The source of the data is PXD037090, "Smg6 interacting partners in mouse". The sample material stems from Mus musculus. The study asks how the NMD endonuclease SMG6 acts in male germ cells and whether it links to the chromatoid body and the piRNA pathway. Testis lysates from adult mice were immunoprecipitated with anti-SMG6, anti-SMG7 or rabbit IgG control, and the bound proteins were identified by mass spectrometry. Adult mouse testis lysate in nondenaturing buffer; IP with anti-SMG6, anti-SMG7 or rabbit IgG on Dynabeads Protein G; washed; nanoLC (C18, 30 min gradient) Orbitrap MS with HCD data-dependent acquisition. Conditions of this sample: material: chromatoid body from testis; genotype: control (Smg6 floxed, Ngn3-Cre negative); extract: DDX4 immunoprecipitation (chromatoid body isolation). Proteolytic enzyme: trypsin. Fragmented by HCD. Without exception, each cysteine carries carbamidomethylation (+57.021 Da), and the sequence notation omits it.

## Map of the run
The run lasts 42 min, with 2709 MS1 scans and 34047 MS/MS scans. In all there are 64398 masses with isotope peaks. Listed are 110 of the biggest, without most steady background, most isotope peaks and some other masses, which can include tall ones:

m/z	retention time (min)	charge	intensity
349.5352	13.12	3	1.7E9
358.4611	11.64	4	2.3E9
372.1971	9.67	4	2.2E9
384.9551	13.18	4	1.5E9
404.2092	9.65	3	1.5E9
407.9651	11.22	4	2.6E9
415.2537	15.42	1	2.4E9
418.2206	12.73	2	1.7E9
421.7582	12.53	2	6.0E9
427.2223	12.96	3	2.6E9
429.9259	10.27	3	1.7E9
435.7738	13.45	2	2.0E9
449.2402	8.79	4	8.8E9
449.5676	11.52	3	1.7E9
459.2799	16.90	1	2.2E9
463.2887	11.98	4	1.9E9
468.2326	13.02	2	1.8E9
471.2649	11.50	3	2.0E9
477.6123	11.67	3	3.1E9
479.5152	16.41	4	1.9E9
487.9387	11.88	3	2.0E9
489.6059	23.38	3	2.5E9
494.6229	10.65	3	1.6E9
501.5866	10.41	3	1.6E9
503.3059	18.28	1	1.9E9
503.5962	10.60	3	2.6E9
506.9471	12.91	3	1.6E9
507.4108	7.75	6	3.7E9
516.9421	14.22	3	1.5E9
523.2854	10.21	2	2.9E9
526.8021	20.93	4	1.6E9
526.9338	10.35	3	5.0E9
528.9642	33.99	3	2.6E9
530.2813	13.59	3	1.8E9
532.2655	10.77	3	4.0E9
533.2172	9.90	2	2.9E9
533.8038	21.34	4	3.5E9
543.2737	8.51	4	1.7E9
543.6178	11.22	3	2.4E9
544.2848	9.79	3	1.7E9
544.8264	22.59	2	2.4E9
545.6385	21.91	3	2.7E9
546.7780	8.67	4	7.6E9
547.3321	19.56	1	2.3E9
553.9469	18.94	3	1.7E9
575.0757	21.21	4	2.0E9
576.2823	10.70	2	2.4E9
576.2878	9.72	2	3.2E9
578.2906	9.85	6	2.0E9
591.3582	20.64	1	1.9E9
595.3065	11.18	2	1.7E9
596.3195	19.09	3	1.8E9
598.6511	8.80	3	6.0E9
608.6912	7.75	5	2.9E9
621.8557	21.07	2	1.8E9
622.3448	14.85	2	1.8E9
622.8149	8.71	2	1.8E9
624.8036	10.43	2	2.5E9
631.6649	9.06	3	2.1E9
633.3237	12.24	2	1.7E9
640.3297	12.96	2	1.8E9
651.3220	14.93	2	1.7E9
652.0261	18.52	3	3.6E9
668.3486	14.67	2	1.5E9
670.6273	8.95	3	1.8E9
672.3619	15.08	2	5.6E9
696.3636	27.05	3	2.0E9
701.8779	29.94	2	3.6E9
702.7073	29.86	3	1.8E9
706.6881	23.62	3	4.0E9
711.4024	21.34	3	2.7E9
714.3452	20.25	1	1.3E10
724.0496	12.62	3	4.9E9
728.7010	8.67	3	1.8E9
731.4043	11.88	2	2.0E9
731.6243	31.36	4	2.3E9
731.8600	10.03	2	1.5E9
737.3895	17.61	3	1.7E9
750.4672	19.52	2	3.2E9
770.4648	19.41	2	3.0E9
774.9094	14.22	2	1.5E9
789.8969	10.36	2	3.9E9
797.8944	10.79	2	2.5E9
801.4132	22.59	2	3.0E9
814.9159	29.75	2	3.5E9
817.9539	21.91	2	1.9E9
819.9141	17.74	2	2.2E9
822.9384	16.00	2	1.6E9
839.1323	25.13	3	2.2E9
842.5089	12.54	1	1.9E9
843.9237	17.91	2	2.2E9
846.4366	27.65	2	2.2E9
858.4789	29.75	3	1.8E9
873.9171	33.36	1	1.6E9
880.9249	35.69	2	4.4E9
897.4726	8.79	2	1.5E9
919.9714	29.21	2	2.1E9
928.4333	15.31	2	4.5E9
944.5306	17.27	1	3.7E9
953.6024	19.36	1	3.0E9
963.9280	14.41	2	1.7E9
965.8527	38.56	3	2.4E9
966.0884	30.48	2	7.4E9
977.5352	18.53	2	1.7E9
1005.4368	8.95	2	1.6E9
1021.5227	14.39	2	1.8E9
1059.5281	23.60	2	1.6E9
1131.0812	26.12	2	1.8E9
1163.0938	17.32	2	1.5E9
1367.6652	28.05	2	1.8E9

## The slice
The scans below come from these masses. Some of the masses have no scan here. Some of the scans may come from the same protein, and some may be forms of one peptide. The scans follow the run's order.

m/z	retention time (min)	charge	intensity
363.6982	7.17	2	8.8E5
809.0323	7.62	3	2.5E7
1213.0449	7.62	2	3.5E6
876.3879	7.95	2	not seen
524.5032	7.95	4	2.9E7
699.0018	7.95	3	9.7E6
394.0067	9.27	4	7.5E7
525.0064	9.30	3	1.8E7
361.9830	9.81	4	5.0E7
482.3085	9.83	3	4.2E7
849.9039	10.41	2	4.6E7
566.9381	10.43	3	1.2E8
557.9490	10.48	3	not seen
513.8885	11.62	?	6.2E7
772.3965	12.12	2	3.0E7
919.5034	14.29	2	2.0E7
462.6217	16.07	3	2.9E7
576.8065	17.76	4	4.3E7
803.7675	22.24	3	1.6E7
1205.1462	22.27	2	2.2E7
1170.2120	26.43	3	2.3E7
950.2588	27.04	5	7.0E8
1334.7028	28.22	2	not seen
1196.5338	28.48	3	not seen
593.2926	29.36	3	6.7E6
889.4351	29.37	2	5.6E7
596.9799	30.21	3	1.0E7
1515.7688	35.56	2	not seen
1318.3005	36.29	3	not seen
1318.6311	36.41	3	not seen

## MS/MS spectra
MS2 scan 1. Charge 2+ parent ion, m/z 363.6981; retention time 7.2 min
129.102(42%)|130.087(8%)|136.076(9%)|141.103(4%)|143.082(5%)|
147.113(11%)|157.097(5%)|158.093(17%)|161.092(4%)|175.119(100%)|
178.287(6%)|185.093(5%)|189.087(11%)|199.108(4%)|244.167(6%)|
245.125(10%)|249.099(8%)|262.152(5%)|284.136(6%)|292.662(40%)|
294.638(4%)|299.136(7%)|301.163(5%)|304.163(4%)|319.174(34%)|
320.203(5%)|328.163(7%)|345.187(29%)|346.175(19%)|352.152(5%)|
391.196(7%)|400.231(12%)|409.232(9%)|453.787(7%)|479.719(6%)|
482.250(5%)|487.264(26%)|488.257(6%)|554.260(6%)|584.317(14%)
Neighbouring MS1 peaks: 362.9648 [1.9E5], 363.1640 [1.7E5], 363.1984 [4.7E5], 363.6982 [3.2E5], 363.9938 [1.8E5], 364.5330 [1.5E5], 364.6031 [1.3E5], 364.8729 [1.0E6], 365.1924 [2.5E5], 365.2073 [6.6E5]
Leading candidate: AAPGPASR
Conf.: 50%
Assignments: [(143.082, "b_2"), (158.093, "y_1-NH3"), (175.119, "y_1"), (245.125, "y_2-NH3"), (262.152, "y_2"), (292.662, "y_6++"), (319.174, "y_7-H2O++"), (487.264, "y_5"), (584.317, "y_6")]

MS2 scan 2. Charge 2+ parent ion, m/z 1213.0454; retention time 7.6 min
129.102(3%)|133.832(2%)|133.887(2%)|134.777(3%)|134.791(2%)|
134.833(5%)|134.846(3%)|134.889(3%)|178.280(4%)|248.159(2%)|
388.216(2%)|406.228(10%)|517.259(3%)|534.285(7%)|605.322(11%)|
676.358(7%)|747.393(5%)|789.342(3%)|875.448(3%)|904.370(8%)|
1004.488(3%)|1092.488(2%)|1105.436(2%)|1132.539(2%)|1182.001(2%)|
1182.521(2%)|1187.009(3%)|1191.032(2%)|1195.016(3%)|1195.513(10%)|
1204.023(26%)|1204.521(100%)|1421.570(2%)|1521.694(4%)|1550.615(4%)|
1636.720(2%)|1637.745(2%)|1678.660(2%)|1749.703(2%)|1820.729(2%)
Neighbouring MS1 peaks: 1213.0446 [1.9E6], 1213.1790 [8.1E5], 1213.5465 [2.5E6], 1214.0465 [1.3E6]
Leading candidate: QNTSSRDDSNSTQEQAAAQGTTK
Conf.: 99%
Assignments: [(129.102, "y_1-H2O"), (248.159, "y_2"), (388.216, "y_4-H2O"), (406.228, "y_4"), (517.259, "y_5-NH3"), (534.285, "y_5"), (605.322, "y_6"), (676.358, "y_7"), (747.393, "y_8"), (789.342, "b_7"), (875.448, "y_9"), (904.370, "b_8"), (1004.488, "y_10"), (1105.436, "b_10"), (1132.539, "y_11"), (1204.023, "parent-H2O++"), (1204.521, "parent-NH3++"), (1421.570, "b_13"), (1521.694, "y_15"), (1550.615, "b_14"), (1636.720, "y_16"), (1678.660, "b_15"), (1749.703, "b_16"), (1820.729, "b_17")]

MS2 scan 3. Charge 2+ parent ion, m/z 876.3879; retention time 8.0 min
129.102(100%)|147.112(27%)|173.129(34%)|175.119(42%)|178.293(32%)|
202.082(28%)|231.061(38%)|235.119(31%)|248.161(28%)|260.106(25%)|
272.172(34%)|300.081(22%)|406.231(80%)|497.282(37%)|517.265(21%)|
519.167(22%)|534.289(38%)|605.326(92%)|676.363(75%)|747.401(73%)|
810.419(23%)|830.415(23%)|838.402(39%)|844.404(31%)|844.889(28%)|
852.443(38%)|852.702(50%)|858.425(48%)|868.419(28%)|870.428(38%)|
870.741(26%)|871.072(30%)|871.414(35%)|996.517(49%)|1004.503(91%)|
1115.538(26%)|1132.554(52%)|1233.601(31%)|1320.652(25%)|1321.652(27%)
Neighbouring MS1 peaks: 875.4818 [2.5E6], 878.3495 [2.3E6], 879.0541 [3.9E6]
Compared with scan 2, the neutral mass is about 673.31 Da lighter. The peaks in common include scan 2's y_2, y_4, y_5, y_6, y_7, y_8, y_10 and y_11. Moved by the same mass: that scan's b_8 to 231.061 (b_2 here).
Leading candidate: DDSNSTQEQAAAQGTTK
Conf.: 99%
Assignments: [(129.102, "y_1-H2O"), (147.112, "y_1"), (202.082, "SN internal"), (231.061, "b_2"), (248.161, "y_2"), (300.081, "b_3-H2O"), (406.231, "y_4"), (517.265, "y_5-NH3"), (519.167, "b_5"), (534.289, "y_5"), (605.326, "y_6"), (676.363, "y_7"), (747.401, "y_8"), (858.425, "y_9-NH3"), (1004.503, "y_10"), (1115.538, "y_11-NH3"), (1132.554, "y_11"), (1233.601, "y_12"), (1320.652, "y_13"), (1321.652, "y_13 isotope")]

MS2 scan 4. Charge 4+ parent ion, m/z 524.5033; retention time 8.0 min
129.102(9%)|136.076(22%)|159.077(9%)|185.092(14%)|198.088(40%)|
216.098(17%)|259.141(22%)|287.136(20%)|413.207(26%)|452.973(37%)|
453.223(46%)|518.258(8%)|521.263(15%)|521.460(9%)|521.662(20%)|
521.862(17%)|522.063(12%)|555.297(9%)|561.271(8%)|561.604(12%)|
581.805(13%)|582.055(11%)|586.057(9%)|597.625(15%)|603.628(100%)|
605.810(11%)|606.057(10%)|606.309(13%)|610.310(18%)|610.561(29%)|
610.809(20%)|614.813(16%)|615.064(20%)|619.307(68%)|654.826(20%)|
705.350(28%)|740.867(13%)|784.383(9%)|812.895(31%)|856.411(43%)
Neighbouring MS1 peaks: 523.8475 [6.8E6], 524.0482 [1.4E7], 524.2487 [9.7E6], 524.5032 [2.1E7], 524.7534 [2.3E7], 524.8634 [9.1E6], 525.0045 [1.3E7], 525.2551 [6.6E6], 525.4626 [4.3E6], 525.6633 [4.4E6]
Leading candidate: ASGAPSGSATAPAERGGDGVHSR
Conf.: 99%
Assignments: [(159.077, "b_2"), (185.092, "PS internal"), (198.088, "b_3-H2O"), (216.098, "b_3"), (259.141, "a_4"), (287.136, "b_4"), (413.207, "y_12+++"), (555.297, "y_5"), (603.628, "y_19+++"), (619.307, "y_12++"), (654.826, "y_13++"), (705.350, "y_14++"), (740.867, "y_15++"), (812.895, "y_17++"), (856.411, "y_18++")]

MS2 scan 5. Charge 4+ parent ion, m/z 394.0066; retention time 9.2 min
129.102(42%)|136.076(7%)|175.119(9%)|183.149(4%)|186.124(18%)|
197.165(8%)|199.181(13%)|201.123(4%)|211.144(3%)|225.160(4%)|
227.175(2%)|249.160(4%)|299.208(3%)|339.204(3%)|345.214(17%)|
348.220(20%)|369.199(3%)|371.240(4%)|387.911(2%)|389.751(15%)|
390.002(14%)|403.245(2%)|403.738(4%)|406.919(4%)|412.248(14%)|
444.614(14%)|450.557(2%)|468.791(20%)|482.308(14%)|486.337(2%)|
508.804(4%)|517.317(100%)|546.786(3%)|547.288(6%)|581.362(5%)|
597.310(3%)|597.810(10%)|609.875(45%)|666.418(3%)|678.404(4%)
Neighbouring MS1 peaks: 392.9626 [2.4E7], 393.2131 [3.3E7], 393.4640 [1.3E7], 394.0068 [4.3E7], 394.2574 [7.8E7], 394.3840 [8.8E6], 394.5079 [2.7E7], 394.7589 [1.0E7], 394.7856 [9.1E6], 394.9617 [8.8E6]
Leading candidate: KLIGKPLQPARPVR
Conf.: 99%
Assignments: [(175.119, "y_1"), (183.149, "PL-CO internal"), (186.124, "y_3++"), (199.181, "LI-CO internal"), (211.144, "PL internal"), (225.160, "b_2-NH3"), (227.175, "LI internal"), (299.208, "IGK internal"), (339.204, "PLQ internal"), (345.214, "y_9+++"), (348.220, "y_6++"), (371.240, "y_3"), (387.911, "y_10+++"), (389.751, "parent-NH3++++"), (390.002, "parent-NH3++++ isotope"), (403.738, "y_7-NH3++"), (406.919, "y_11+++"), (412.248, "y_7++"), (444.614, "y_12+++"), (468.791, "y_8++"), (482.308, "y_13+++"), (508.804, "y_9-NH3++"), (517.317, "y_9++"), (581.362, "y_10++"), (609.875, "y_11++"), (666.418, "y_12++"), (678.404, "y_6-NH3")]

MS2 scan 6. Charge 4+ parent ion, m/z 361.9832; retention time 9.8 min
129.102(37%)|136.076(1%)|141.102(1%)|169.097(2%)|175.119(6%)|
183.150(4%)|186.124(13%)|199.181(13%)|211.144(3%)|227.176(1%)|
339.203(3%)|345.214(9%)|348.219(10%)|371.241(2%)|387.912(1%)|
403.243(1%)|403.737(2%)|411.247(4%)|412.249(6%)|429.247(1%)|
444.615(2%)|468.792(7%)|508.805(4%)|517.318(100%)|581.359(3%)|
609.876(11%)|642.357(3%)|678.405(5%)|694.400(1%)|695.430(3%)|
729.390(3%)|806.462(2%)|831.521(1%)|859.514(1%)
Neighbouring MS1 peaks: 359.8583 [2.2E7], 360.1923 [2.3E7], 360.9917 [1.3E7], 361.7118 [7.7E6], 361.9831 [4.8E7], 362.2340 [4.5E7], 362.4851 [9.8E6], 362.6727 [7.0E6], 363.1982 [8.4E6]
Compared with scan 5, this peptide measures about 128.09 Da lighter. Shared peaks include that scan's y_6++, y_7++, y_8++, y_9++, y_9+++, y_10+++, y_11++ and y_12+++.
Leading candidate: LIGKPLQPARPVR
Conf.: 99%
Assignments: [(141.102, "PA-CO internal"), (169.097, "PA internal"), (175.119, "y_1"), (183.150, "PL-CO internal"), (186.124, "y_3++"), (199.181, "a_2"), (211.144, "PL internal"), (227.176, "b_2"), (339.203, "PLQ internal"), (345.214, "y_9+++"), (348.219, "y_6++"), (371.241, "y_3"), (387.912, "y_10+++"), (403.737, "y_7-NH3++"), (412.249, "y_7++"), (444.615, "y_12+++"), (468.792, "y_8++"), (508.805, "y_9-NH3++"), (517.318, "y_9++"), (609.876, "y_11++"), (678.405, "y_6-NH3"), (695.430, "y_6"), (806.462, "y_7-NH3")]

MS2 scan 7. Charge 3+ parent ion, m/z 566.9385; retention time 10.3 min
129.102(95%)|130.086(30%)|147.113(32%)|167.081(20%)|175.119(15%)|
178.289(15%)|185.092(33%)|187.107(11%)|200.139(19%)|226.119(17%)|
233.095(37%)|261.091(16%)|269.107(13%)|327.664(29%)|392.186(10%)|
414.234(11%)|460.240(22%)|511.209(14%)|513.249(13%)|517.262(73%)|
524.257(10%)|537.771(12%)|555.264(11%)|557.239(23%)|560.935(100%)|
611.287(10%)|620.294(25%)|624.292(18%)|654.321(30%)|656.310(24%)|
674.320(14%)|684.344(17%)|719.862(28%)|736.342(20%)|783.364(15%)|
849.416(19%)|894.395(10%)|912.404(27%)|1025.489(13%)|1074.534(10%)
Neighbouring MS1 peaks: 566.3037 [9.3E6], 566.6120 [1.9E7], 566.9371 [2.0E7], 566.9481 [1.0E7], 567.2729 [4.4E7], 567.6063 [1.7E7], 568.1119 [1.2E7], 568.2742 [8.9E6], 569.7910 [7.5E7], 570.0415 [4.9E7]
Leading candidate: EMAKDVIEEHGPSEK
Conf.: 99%
Assignments: [(129.102, "y_1-H2O"), (130.086, "y_1-NH3"), (147.113, "y_1"), (167.081, "PS-H2O internal"), (185.092, "PS internal"), (200.139, "AK internal"), (233.095, "a_2"), (261.091, "b_2"), (327.664, "y_6++"), (392.186, "y_7++"), (414.234, "AKDV internal"), (460.240, "y_4"), (513.249, "y_9++"), (517.262, "y_5"), (557.239, "b_5-H2O"), (560.935, "parent-H2O+++"), (611.287, "b_11-H2O++"), (654.321, "y_6"), (656.310, "b_6-H2O"), (674.320, "b_6"), (684.344, "y_12++"), (719.862, "y_13++"), (783.364, "y_7"), (894.395, "y_8-H2O"), (912.404, "y_8"), (1025.489, "y_9")]
Likely also present: MHNQIPQITCDGKR, charge 3, m/z 566.61; its peaks: y_1 175.119, b_2 269.107, b_4 511.209, b_5 624.292, y_6 736.342, y_9 1074.534

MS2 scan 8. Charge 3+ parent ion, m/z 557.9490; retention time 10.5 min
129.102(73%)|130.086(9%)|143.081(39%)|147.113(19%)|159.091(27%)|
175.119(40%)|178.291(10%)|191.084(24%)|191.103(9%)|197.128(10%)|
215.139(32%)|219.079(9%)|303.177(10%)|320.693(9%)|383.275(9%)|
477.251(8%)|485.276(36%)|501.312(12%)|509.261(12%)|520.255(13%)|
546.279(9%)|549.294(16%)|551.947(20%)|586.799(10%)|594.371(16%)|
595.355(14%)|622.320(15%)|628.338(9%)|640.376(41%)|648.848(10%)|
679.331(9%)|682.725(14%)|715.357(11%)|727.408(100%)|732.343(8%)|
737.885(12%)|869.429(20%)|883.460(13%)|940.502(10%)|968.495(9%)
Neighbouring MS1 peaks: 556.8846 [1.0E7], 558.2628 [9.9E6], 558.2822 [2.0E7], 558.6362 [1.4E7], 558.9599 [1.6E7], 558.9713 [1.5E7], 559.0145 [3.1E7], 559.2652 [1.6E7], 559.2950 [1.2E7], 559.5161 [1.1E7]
Leading candidate: ELWAHKEVDSGTKTA
Conf.: 90%
Assignments: [(159.091, "imm(W)"), (191.103, "y_2"), (215.139, "a_2"), (509.261, "y_10-H2O++"), (551.947, "parent-H2O+++"), (586.799, "y_11++"), (622.320, "y_12++"), (679.331, "y_7"), (715.357, "y_13++")]

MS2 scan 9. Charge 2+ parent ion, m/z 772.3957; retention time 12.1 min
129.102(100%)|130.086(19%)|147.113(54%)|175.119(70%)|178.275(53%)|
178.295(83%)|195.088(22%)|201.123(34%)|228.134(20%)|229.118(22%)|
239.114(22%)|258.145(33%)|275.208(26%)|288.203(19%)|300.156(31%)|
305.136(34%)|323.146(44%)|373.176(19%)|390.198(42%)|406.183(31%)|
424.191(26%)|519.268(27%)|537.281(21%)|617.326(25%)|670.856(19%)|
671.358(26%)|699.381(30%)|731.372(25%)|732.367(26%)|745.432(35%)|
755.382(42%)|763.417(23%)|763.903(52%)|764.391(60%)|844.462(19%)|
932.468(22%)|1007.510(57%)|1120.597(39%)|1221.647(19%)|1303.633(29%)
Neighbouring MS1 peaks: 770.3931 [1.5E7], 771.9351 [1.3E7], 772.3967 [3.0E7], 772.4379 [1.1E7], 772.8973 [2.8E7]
Leading candidate: ANHTIYINNLNEK
Conf.: 99%
Assignments: [(129.102, "y_1-H2O"), (130.086, "y_1-NH3"), (147.113, "y_1"), (258.145, "y_2-H2O"), (305.136, "b_3-H2O"), (323.146, "b_3"), (373.176, "y_3-NH3"), (390.198, "y_3"), (406.183, "b_4-H2O"), (424.191, "b_4"), (519.268, "b_5-H2O"), (537.281, "b_5"), (617.326, "y_5"), (670.856, "y_11-H2O++"), (671.358, "y_11-H2O++ isotope"), (731.372, "y_6"), (844.462, "y_7"), (1007.510, "y_8"), (1120.597, "y_9"), (1221.647, "y_10")]

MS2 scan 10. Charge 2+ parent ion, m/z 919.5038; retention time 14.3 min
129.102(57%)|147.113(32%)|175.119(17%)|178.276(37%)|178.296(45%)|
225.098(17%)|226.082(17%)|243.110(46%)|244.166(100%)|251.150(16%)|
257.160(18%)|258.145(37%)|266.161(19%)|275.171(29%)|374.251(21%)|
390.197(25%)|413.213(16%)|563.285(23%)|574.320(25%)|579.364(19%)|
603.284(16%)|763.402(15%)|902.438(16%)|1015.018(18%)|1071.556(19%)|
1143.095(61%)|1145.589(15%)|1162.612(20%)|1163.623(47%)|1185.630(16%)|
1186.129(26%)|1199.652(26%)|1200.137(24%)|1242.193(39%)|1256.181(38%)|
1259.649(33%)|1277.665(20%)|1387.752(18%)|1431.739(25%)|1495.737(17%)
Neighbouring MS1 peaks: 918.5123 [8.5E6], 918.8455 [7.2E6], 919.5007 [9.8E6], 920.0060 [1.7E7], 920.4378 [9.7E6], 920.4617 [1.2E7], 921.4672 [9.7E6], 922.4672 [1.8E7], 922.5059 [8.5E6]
Leading candidate: LLSHKNEISEIALDQK
Conf.: 90%
Assignments: [(129.102, "y_1-H2O"), (147.113, "y_1"), (257.160, "y_2-H2O"), (258.145, "y_2-NH3"), (275.171, "y_2"), (390.197, "y_3"), (574.320, "y_5"), (579.364, "b_5"), (1145.589, "y_10"), (1259.649, "y_11"), (1387.752, "y_12")]

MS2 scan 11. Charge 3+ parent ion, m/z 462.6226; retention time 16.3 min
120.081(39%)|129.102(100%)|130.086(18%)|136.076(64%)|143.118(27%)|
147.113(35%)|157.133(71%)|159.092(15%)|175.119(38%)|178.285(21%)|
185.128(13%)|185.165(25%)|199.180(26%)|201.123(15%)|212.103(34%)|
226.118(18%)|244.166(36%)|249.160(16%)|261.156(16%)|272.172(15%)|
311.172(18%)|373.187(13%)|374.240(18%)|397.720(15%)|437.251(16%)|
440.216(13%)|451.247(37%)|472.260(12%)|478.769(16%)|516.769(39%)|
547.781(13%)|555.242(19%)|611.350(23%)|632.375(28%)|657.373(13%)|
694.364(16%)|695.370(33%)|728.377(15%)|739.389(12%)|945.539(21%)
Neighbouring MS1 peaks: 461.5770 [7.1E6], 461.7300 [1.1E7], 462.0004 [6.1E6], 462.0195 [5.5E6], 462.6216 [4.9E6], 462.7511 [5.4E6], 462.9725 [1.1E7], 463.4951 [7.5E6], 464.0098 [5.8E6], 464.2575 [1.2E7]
Leading candidate: AIKKPIDFVLNK
Conf.: 90%
Assignments: [(120.081, "imm(F)"), (129.102, "y_1-H2O"), (130.086, "y_1-NH3"), (147.113, "y_1"), (157.133, "a_2"), (185.128, "b_2"), (261.156, "y_2"), (374.240, "y_3"), (945.539, "y_8")]

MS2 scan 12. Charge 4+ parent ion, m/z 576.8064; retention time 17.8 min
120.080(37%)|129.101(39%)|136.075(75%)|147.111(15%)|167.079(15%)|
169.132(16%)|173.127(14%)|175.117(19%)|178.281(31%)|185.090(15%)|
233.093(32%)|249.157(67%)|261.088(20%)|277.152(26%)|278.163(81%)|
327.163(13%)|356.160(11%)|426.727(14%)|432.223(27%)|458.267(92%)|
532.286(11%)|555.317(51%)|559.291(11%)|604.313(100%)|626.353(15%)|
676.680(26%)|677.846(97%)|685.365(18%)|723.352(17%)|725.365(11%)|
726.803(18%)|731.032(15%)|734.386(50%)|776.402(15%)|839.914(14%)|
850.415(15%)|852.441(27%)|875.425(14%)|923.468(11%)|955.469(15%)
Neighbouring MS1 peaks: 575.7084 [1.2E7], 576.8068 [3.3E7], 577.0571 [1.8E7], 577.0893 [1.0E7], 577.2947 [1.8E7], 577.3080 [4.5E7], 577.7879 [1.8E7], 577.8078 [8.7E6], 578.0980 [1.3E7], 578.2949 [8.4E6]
Leading candidate: IYSLKIECGPKYPEAPPSVR
Conf.: 90%
Assignments: [(136.075, "imm(Y)"), (167.079, "PS-H2O internal"), (175.117, "y_1"), (185.090, "PS internal"), (249.157, "a_2"), (277.152, "b_2"), (278.163, "y_5++"), (426.727, "y_8++"), (458.267, "y_4"), (555.317, "y_5"), (626.353, "y_6"), (676.680, "y_18+++"), (731.032, "y_19+++"), (839.914, "b_14++"), (850.415, "y_15++"), (852.441, "y_8"), (875.425, "b_15++")]

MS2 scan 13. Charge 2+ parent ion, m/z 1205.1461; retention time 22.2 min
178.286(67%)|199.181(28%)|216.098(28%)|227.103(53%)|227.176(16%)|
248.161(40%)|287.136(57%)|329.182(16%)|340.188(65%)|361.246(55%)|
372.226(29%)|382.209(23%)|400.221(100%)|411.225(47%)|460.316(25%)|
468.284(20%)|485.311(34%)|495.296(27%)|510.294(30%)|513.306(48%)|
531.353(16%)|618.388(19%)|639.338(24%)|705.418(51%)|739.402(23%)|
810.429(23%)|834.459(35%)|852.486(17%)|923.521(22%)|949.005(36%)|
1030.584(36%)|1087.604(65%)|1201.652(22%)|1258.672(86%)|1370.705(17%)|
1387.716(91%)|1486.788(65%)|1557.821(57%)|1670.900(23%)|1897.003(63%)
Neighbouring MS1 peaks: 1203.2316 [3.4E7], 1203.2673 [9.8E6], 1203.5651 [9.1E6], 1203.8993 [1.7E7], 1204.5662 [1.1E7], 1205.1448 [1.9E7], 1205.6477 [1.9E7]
Leading candidate: IITGGAPELAVEGNGPVESSAVLTK
Conf.: 99%
Assignments: [(199.181, "a_2"), (216.098, "TGG internal"), (227.103, "PE internal"), (227.176, "b_2"), (248.161, "y_2"), (287.136, "TGGA internal"), (329.182, "ITGG internal"), (340.188, "PEL internal"), (361.246, "y_3"), (411.225, "APEL internal"), (460.316, "y_4"), (485.311, "a_6"), (495.296, "b_6-H2O"), (510.294, "PELAV internal"), (513.306, "b_6"), (531.353, "y_5"), (618.388, "y_6"), (639.338, "PELAVE internal"), (705.418, "y_7"), (739.402, "b_8"), (834.459, "y_8"), (852.486, "b_9"), (923.521, "b_10"), (949.005, "y_19++"), (1030.584, "y_10"), (1087.604, "y_11"), (1201.652, "y_12"), (1258.672, "y_13"), (1387.716, "y_14"), (1486.788, "y_15"), (1557.821, "y_16"), (1670.900, "y_17"), (1897.003, "y_19")]

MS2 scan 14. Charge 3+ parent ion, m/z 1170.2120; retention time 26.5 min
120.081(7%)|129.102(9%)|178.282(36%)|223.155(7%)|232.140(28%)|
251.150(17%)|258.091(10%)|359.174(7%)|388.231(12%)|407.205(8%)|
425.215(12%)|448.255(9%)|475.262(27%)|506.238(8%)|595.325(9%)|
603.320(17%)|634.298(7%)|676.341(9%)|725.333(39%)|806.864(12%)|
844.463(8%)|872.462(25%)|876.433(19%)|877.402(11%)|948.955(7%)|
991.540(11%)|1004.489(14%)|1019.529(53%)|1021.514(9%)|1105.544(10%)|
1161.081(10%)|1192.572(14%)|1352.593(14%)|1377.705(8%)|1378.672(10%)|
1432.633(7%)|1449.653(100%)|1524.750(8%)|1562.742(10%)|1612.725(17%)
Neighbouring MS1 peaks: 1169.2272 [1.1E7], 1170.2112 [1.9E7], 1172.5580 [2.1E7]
Leading candidate: HLSSPPGPVFPFNFQNEYPCSTQCLQSGVGR picked at isotope +1
Conf.: 70%
Runners-up: HLSSPPGPVFPFNFQN(deam)EYPCSTQCLQSGVGR (10%); HLSSPPGPVFPFN(deam)FQNEYPCSTQCLQSGVGR (10%); HLSSPPGPVFPFNFQ(deam)NEYPCSTQCLQSGVGR (5%)
The extra dalton could be deamidation or an isotope peak.
Assignments for the leading candidate: [(120.081, "imm(F)"), (223.155, "a_2"), (232.140, "y_2"), (251.150, "b_2"), (258.091, "PC internal"), (359.174, "PFN internal"), (388.231, "y_4"), (407.205, "b_4-H2O"), (425.215, "b_4"), (448.255, "PPGPV internal"), (475.262, "y_5"), (506.238, "FPFN internal"), (595.325, "PPGPVF internal"), (603.320, "y_6"), (634.298, "PFNFQ internal"), (676.341, "b_7"), (725.333, "y_13++"), (806.864, "y_14++"), (844.463, "a_9"), (872.462, "b_9"), (876.433, "y_8"), (991.540, "a_10"), (1004.489, "y_9"), (1019.529, "b_10"), (1105.544, "y_10"), (1192.572, "y_11"), (1352.593, "y_12"), (1377.705, "b_13"), (1432.633, "y_13-NH3"), (1449.653, "y_13"), (1524.750, "b_14"), (1612.725, "y_14")]

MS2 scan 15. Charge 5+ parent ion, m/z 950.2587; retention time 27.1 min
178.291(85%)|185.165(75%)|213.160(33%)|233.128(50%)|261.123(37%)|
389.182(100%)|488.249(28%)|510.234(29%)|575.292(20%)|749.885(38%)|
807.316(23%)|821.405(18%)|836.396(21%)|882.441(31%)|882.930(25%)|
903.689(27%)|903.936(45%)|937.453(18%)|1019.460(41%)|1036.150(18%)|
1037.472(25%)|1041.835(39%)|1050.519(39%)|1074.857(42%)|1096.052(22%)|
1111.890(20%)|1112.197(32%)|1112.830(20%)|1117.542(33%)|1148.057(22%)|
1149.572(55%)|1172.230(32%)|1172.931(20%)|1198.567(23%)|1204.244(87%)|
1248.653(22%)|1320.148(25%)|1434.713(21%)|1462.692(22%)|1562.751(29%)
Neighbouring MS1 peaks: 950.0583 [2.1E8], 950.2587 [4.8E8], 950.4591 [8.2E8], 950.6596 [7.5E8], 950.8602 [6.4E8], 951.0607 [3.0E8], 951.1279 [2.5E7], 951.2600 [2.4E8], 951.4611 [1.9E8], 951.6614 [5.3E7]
Leading candidate: unknown

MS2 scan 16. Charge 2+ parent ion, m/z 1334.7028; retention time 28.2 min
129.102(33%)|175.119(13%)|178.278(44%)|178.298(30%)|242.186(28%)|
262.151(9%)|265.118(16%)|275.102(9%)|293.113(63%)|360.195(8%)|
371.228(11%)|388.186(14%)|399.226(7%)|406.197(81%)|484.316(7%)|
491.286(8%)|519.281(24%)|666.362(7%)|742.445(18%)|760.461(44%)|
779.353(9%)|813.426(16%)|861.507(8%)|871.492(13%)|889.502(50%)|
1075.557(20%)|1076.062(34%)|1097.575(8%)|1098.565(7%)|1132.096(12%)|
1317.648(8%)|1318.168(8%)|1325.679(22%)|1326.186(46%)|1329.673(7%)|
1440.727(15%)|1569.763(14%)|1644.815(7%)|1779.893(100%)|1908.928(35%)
Leading candidate: EYIIKLEPIETNQNAVFQYISR
Conf.: 99%
Assignments: [(175.119, "y_1"), (242.186, "IK internal"), (262.151, "y_2"), (265.118, "a_2"), (275.102, "b_2-H2O"), (293.113, "b_2"), (371.228, "KLE internal"), (388.186, "b_3-H2O"), (406.197, "b_3"), (484.316, "IKLE internal"), (491.286, "a_4"), (519.281, "b_4"), (666.362, "y_5"), (742.445, "b_6-H2O"), (760.461, "b_6"), (813.426, "y_6"), (861.507, "a_7"), (871.492, "b_7-H2O"), (889.502, "b_7"), (1075.557, "y_18++"), (1076.062, "y_18++ isotope"), (1097.575, "y_9"), (1132.096, "y_19++"), (1326.186, "parent-NH3++"), (1440.727, "y_12"), (1569.763, "y_13"), (1779.893, "y_15"), (1908.928, "y_16")]

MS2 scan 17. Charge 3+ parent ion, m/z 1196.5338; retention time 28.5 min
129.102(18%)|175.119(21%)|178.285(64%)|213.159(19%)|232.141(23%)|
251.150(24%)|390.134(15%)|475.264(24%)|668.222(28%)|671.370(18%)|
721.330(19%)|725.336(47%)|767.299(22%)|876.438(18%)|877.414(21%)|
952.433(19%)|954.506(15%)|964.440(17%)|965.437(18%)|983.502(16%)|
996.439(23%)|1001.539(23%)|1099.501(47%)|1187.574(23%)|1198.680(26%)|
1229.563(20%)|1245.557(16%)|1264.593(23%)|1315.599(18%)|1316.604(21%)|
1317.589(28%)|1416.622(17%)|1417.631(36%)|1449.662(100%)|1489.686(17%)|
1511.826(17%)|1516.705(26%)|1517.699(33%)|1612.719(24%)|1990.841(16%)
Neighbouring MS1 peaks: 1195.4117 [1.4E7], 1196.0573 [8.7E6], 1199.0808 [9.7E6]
Leading candidate: HLSS(ph)PPGPVFPFNFQNEYPCSTQCLQSGVGR
Conf.: 65%
Runners-up: HLS(ph)SPPGPVFPFNFQNEYPCSTQCLQSGVGR (20%)
Positional isomers that this scan does not fully resolve.
Assignments for the leading candidate: [(175.119, "y_1"), (232.141, "y_2"), (251.150, "b_2"), (475.264, "y_5"), (725.336, "y_13++"), (876.438, "y_8"), (952.433, "b_9"), (1099.501, "b_10"), (1449.662, "y_13"), (1612.719, "y_14")]

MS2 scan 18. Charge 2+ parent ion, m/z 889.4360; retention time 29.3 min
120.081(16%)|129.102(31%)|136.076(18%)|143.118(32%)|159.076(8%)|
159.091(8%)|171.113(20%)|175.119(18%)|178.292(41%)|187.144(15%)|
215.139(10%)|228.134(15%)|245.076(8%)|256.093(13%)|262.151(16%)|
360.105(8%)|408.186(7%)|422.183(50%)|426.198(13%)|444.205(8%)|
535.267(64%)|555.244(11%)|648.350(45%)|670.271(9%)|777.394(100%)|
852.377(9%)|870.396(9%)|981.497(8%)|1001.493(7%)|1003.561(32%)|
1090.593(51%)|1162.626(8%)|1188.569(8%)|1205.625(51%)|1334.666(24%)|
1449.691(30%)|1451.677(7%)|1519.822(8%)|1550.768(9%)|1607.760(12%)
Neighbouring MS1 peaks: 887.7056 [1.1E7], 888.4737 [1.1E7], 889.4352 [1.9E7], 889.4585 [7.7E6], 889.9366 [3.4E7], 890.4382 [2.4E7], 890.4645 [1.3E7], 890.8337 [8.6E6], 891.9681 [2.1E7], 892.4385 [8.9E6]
Leading candidate: GLGTDEDSLIEIICSR
Conf.: 99%
Assignments: [(143.118, "a_2"), (159.076, "GT internal"), (171.113, "b_2"), (175.119, "y_1"), (228.134, "b_3"), (245.076, "DE internal"), (262.151, "y_2"), (360.105, "DED internal"), (422.183, "y_3"), (426.198, "b_5-H2O"), (444.205, "b_5"), (535.267, "y_4"), (555.244, "b_6-H2O"), (648.350, "y_5"), (670.271, "b_7-H2O"), (777.394, "y_6"), (1003.561, "y_8"), (1090.593, "y_9"), (1205.625, "y_10"), (1334.666, "y_11"), (1449.691, "y_12"), (1607.760, "y_14")]

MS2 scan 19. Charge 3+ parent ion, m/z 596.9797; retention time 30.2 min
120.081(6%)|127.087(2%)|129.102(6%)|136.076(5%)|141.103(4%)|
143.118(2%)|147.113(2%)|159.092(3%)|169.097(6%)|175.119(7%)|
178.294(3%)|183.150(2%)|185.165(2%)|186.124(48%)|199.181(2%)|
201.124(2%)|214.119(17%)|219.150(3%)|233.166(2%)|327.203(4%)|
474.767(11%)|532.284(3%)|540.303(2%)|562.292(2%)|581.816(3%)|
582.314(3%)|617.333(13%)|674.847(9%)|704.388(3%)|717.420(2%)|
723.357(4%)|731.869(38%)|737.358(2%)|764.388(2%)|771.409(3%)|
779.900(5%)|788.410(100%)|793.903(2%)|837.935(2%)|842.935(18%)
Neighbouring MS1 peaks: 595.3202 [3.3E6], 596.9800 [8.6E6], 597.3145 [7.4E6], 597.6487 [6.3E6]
Leading candidate: NVLNDAVDLLEFRDR
Conf.: 99%
Assignments: [(120.081, "imm(F)"), (175.119, "y_1"), (186.124, "a_2"), (214.119, "b_2"), (327.203, "b_3"), (474.767, "y_7++"), (532.284, "y_8++"), (581.816, "y_9++"), (582.314, "y_9++ isotope"), (617.333, "y_10++"), (674.847, "y_11++"), (723.357, "y_12-NH3++"), (731.869, "y_12++"), (779.900, "y_13-NH3++"), (788.410, "y_13++")]

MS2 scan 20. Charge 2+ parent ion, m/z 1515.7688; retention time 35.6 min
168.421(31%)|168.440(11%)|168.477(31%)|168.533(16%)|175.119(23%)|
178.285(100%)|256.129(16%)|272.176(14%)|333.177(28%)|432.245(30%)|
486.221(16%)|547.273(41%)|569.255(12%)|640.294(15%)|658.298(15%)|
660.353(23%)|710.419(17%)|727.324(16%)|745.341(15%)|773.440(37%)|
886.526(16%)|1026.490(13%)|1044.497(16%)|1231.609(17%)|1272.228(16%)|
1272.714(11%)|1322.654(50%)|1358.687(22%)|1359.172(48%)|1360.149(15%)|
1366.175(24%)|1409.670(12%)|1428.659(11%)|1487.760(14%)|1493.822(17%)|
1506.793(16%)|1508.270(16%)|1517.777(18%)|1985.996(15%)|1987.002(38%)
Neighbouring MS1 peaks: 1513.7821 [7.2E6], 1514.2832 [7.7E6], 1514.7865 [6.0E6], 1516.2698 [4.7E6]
Leading candidate: WISPGTTETAPEEICQETLLLIDVGEK picked at isotope +1
Conf.: 80%
Runners-up: WISPGTTETAPEEICQ(deam)ETLLLIDVGEK (10%)
The extra dalton could be deamidation or an isotope peak.
Assignments for the leading candidate: [(256.129, "PGT internal"), (272.176, "a_2"), (333.177, "y_3"), (432.245, "y_4"), (486.221, "PGTTE internal"), (547.273, "y_5"), (660.353, "y_6"), (773.440, "y_7"), (886.526, "y_8"), (1026.490, "b_10-H2O"), (1044.497, "b_10"), (1517.777, "y_13"), (1985.996, "y_17"), (1987.002, "y_17 isotope")]

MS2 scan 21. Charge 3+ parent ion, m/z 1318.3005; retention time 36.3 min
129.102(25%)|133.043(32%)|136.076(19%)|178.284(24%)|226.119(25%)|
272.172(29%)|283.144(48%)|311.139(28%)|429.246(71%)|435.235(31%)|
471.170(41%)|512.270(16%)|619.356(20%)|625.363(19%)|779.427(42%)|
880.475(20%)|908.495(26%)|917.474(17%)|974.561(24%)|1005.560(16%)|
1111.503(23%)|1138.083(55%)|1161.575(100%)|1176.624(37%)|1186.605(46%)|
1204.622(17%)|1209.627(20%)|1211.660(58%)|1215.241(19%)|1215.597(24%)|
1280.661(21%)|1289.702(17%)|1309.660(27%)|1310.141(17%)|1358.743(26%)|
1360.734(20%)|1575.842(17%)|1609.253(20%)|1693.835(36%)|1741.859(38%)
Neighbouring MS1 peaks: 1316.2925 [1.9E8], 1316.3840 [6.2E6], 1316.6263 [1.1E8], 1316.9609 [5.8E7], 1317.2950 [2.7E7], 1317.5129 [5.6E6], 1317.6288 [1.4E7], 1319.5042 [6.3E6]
Leading candidate: FYCPPSLQMDDNLPDVNDKQSQAISDLLEAIYPR
Conf.: 90%
Assignments: [(133.043, "imm(C(cam))"), (136.076, "imm(Y)"), (272.172, "y_2"), (283.144, "a_2"), (311.139, "b_2"), (435.235, "y_3"), (471.170, "b_3"), (619.356, "y_5"), (974.561, "y_8"), (1138.083, "y_20++"), (1161.575, "y_31+++"), (1176.624, "y_10"), (1186.605, "y_21++"), (1289.702, "y_11"), (1360.734, "y_12"), (1575.842, "y_14"), (1741.859, "y_31++")]

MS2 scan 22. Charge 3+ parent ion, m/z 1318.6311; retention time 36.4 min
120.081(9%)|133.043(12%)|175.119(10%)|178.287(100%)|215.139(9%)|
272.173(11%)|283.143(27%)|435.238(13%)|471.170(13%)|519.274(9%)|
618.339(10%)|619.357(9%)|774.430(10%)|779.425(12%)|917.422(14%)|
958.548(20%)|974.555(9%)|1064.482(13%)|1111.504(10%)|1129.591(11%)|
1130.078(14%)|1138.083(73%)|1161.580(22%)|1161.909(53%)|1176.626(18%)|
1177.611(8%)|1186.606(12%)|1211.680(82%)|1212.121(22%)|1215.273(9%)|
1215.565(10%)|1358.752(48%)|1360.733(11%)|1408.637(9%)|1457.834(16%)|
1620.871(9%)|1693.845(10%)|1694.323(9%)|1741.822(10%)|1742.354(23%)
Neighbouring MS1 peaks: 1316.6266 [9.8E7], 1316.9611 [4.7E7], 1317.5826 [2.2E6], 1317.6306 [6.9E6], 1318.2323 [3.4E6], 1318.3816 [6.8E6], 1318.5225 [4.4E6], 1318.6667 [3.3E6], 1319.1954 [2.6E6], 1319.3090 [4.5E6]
Leading candidate: FYCPPSLQMDDN(deam)LPDVNDKQSQAISDLLEAIYPR
Conf.: 40%
Runners-up: FYCPPSLQMDDNLPDVNDKQSQAISDLLEAIYPR picked at isotope +1 (35%); FYCPPSLQ(deam)MDDNLPDVNDKQSQAISDLLEAIYPR (10%)
The extra dalton could be deamidation or an isotope peak.
Assignments for the leading candidate: [(120.081, "imm(F)"), (133.043, "imm(C(cam))"), (175.119, "y_1"), (272.173, "y_2"), (283.143, "a_2"), (435.238, "y_3"), (471.170, "b_3"), (619.357, "y_5"), (779.425, "y_14-H2O++"), (974.555, "y_8"), (1138.083, "y_20++"), (1161.909, "y_31+++"), (1176.626, "y_10"), (1177.611, "y_21-H2O++"), (1186.606, "y_21++"), (1360.733, "y_12"), (1693.845, "y_30++"), (1742.354, "y_31++")]

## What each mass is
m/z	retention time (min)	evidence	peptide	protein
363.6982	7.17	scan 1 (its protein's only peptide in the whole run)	AAPGPASR (only a guess)	Rhbdd2, if the peptide is right (rests on one peptide)
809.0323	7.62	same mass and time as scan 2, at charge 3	QNTSSRDDSNSTQEQAAAQGTTK	Hirip3
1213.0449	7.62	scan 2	QNTSSRDDSNSTQEQAAAQGTTK	Hirip3
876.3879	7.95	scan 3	DDSNSTQEQAAAQGTTK	Hirip3
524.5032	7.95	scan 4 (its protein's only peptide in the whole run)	ASGAPSGSATAPAERGGDGVHSR	Nelfb (or a close relative) (rests on one peptide)
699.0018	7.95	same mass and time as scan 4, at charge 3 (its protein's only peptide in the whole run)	ASGAPSGSATAPAERGGDGVHSR	Nelfb (or a close relative) (rests on one peptide)
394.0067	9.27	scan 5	KLIGKPLQPARPVR	Predicted gene 11837 (A0A9L6KDP1)
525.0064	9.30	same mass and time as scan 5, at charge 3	KLIGKPLQPARPVR	Predicted gene 11837 (A0A9L6KDP1)
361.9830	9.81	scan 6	LIGKPLQPARPVR	Predicted gene 11837 (A0A9L6KDP1)
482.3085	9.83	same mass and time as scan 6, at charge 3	LIGKPLQPARPVR	Predicted gene 11837 (A0A9L6KDP1)
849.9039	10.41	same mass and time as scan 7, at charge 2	EMAKDVIEEHGPSEK	Fxr1
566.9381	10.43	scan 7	EMAKDVIEEHGPSEK	Fxr1
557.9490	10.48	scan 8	ELWAHKEVDSGTKTA	Limd2
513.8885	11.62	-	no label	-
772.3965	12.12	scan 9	ANHTIYINNLNEK	Snrpa
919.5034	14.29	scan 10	LLSHKNEISEIALDQK	Ift80
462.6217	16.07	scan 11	AIKKPIDFVLNK	Znf800
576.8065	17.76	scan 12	IYSLKIECGPKYPEAPPSVR	Ube2v1
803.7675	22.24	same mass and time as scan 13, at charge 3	IITGGAPELAVEGNGPVESSAVLTK	Cstf3
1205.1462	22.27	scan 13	IITGGAPELAVEGNGPVESSAVLTK	Cstf3
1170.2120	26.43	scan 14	HLSSPPGPVFPFNFQNEYPCSTQCLQSGVGR picked at isotope +1 (uncertain)	Predicted gene 11837 (A0A9L6KDP1)
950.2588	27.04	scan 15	no label	-
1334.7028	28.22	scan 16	EYIIKLEPIETNQNAVFQYISR	Znf800
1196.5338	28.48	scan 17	HLSS(ph)PPGPVFPFNFQNEYPCSTQCLQSGVGR (site uncertain)	Predicted gene 11837 (A0A9L6KDP1)
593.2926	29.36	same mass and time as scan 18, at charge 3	GLGTDEDSLIEIICSR	Anxa2
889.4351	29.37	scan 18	GLGTDEDSLIEIICSR	Anxa2
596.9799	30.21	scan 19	NVLNDAVDLLEFRDR	Ift80
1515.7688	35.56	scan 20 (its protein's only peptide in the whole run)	WISPGTTETAPEEICQETLLLIDVGEK picked at isotope +1 (uncertain)	Lypd11 (rests on one peptide)
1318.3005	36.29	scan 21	FYCPPSLQMDDNLPDVNDKQSQAISDLLEAIYPR	Znf800
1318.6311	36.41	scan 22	FYCPPSLQMDDN(deam)LPDVNDKQSQAISDLLEAIYPR (uncertain)	Znf800

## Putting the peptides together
- Scans 2 and 3: 2 peptides of HIRA-interacting protein 3 (Hirip3, Q8BLH7). These scans cover residues 356-378 of its 601 residues.
- Scans 5, 6, 14 and 17: 3 peptides of Predicted gene 11837 (Gm11837, A0A9L6KDP1). These scans cover residues 5-49 of its 117 residues.
- Scans 10 and 19: 2 peptides of Intraflagellar transport protein 80 homolog (Ift80, Q8K057). These scans cover residues 322-336 and 456-471 of its 777 residues.
- Scans 11, 16, 21 and 22: 3 peptides of Zinc finger protein 800 (Znf800, Q0VEE6). These scans cover residues 90-123, 128-149 and 558-569 of its 662 residues.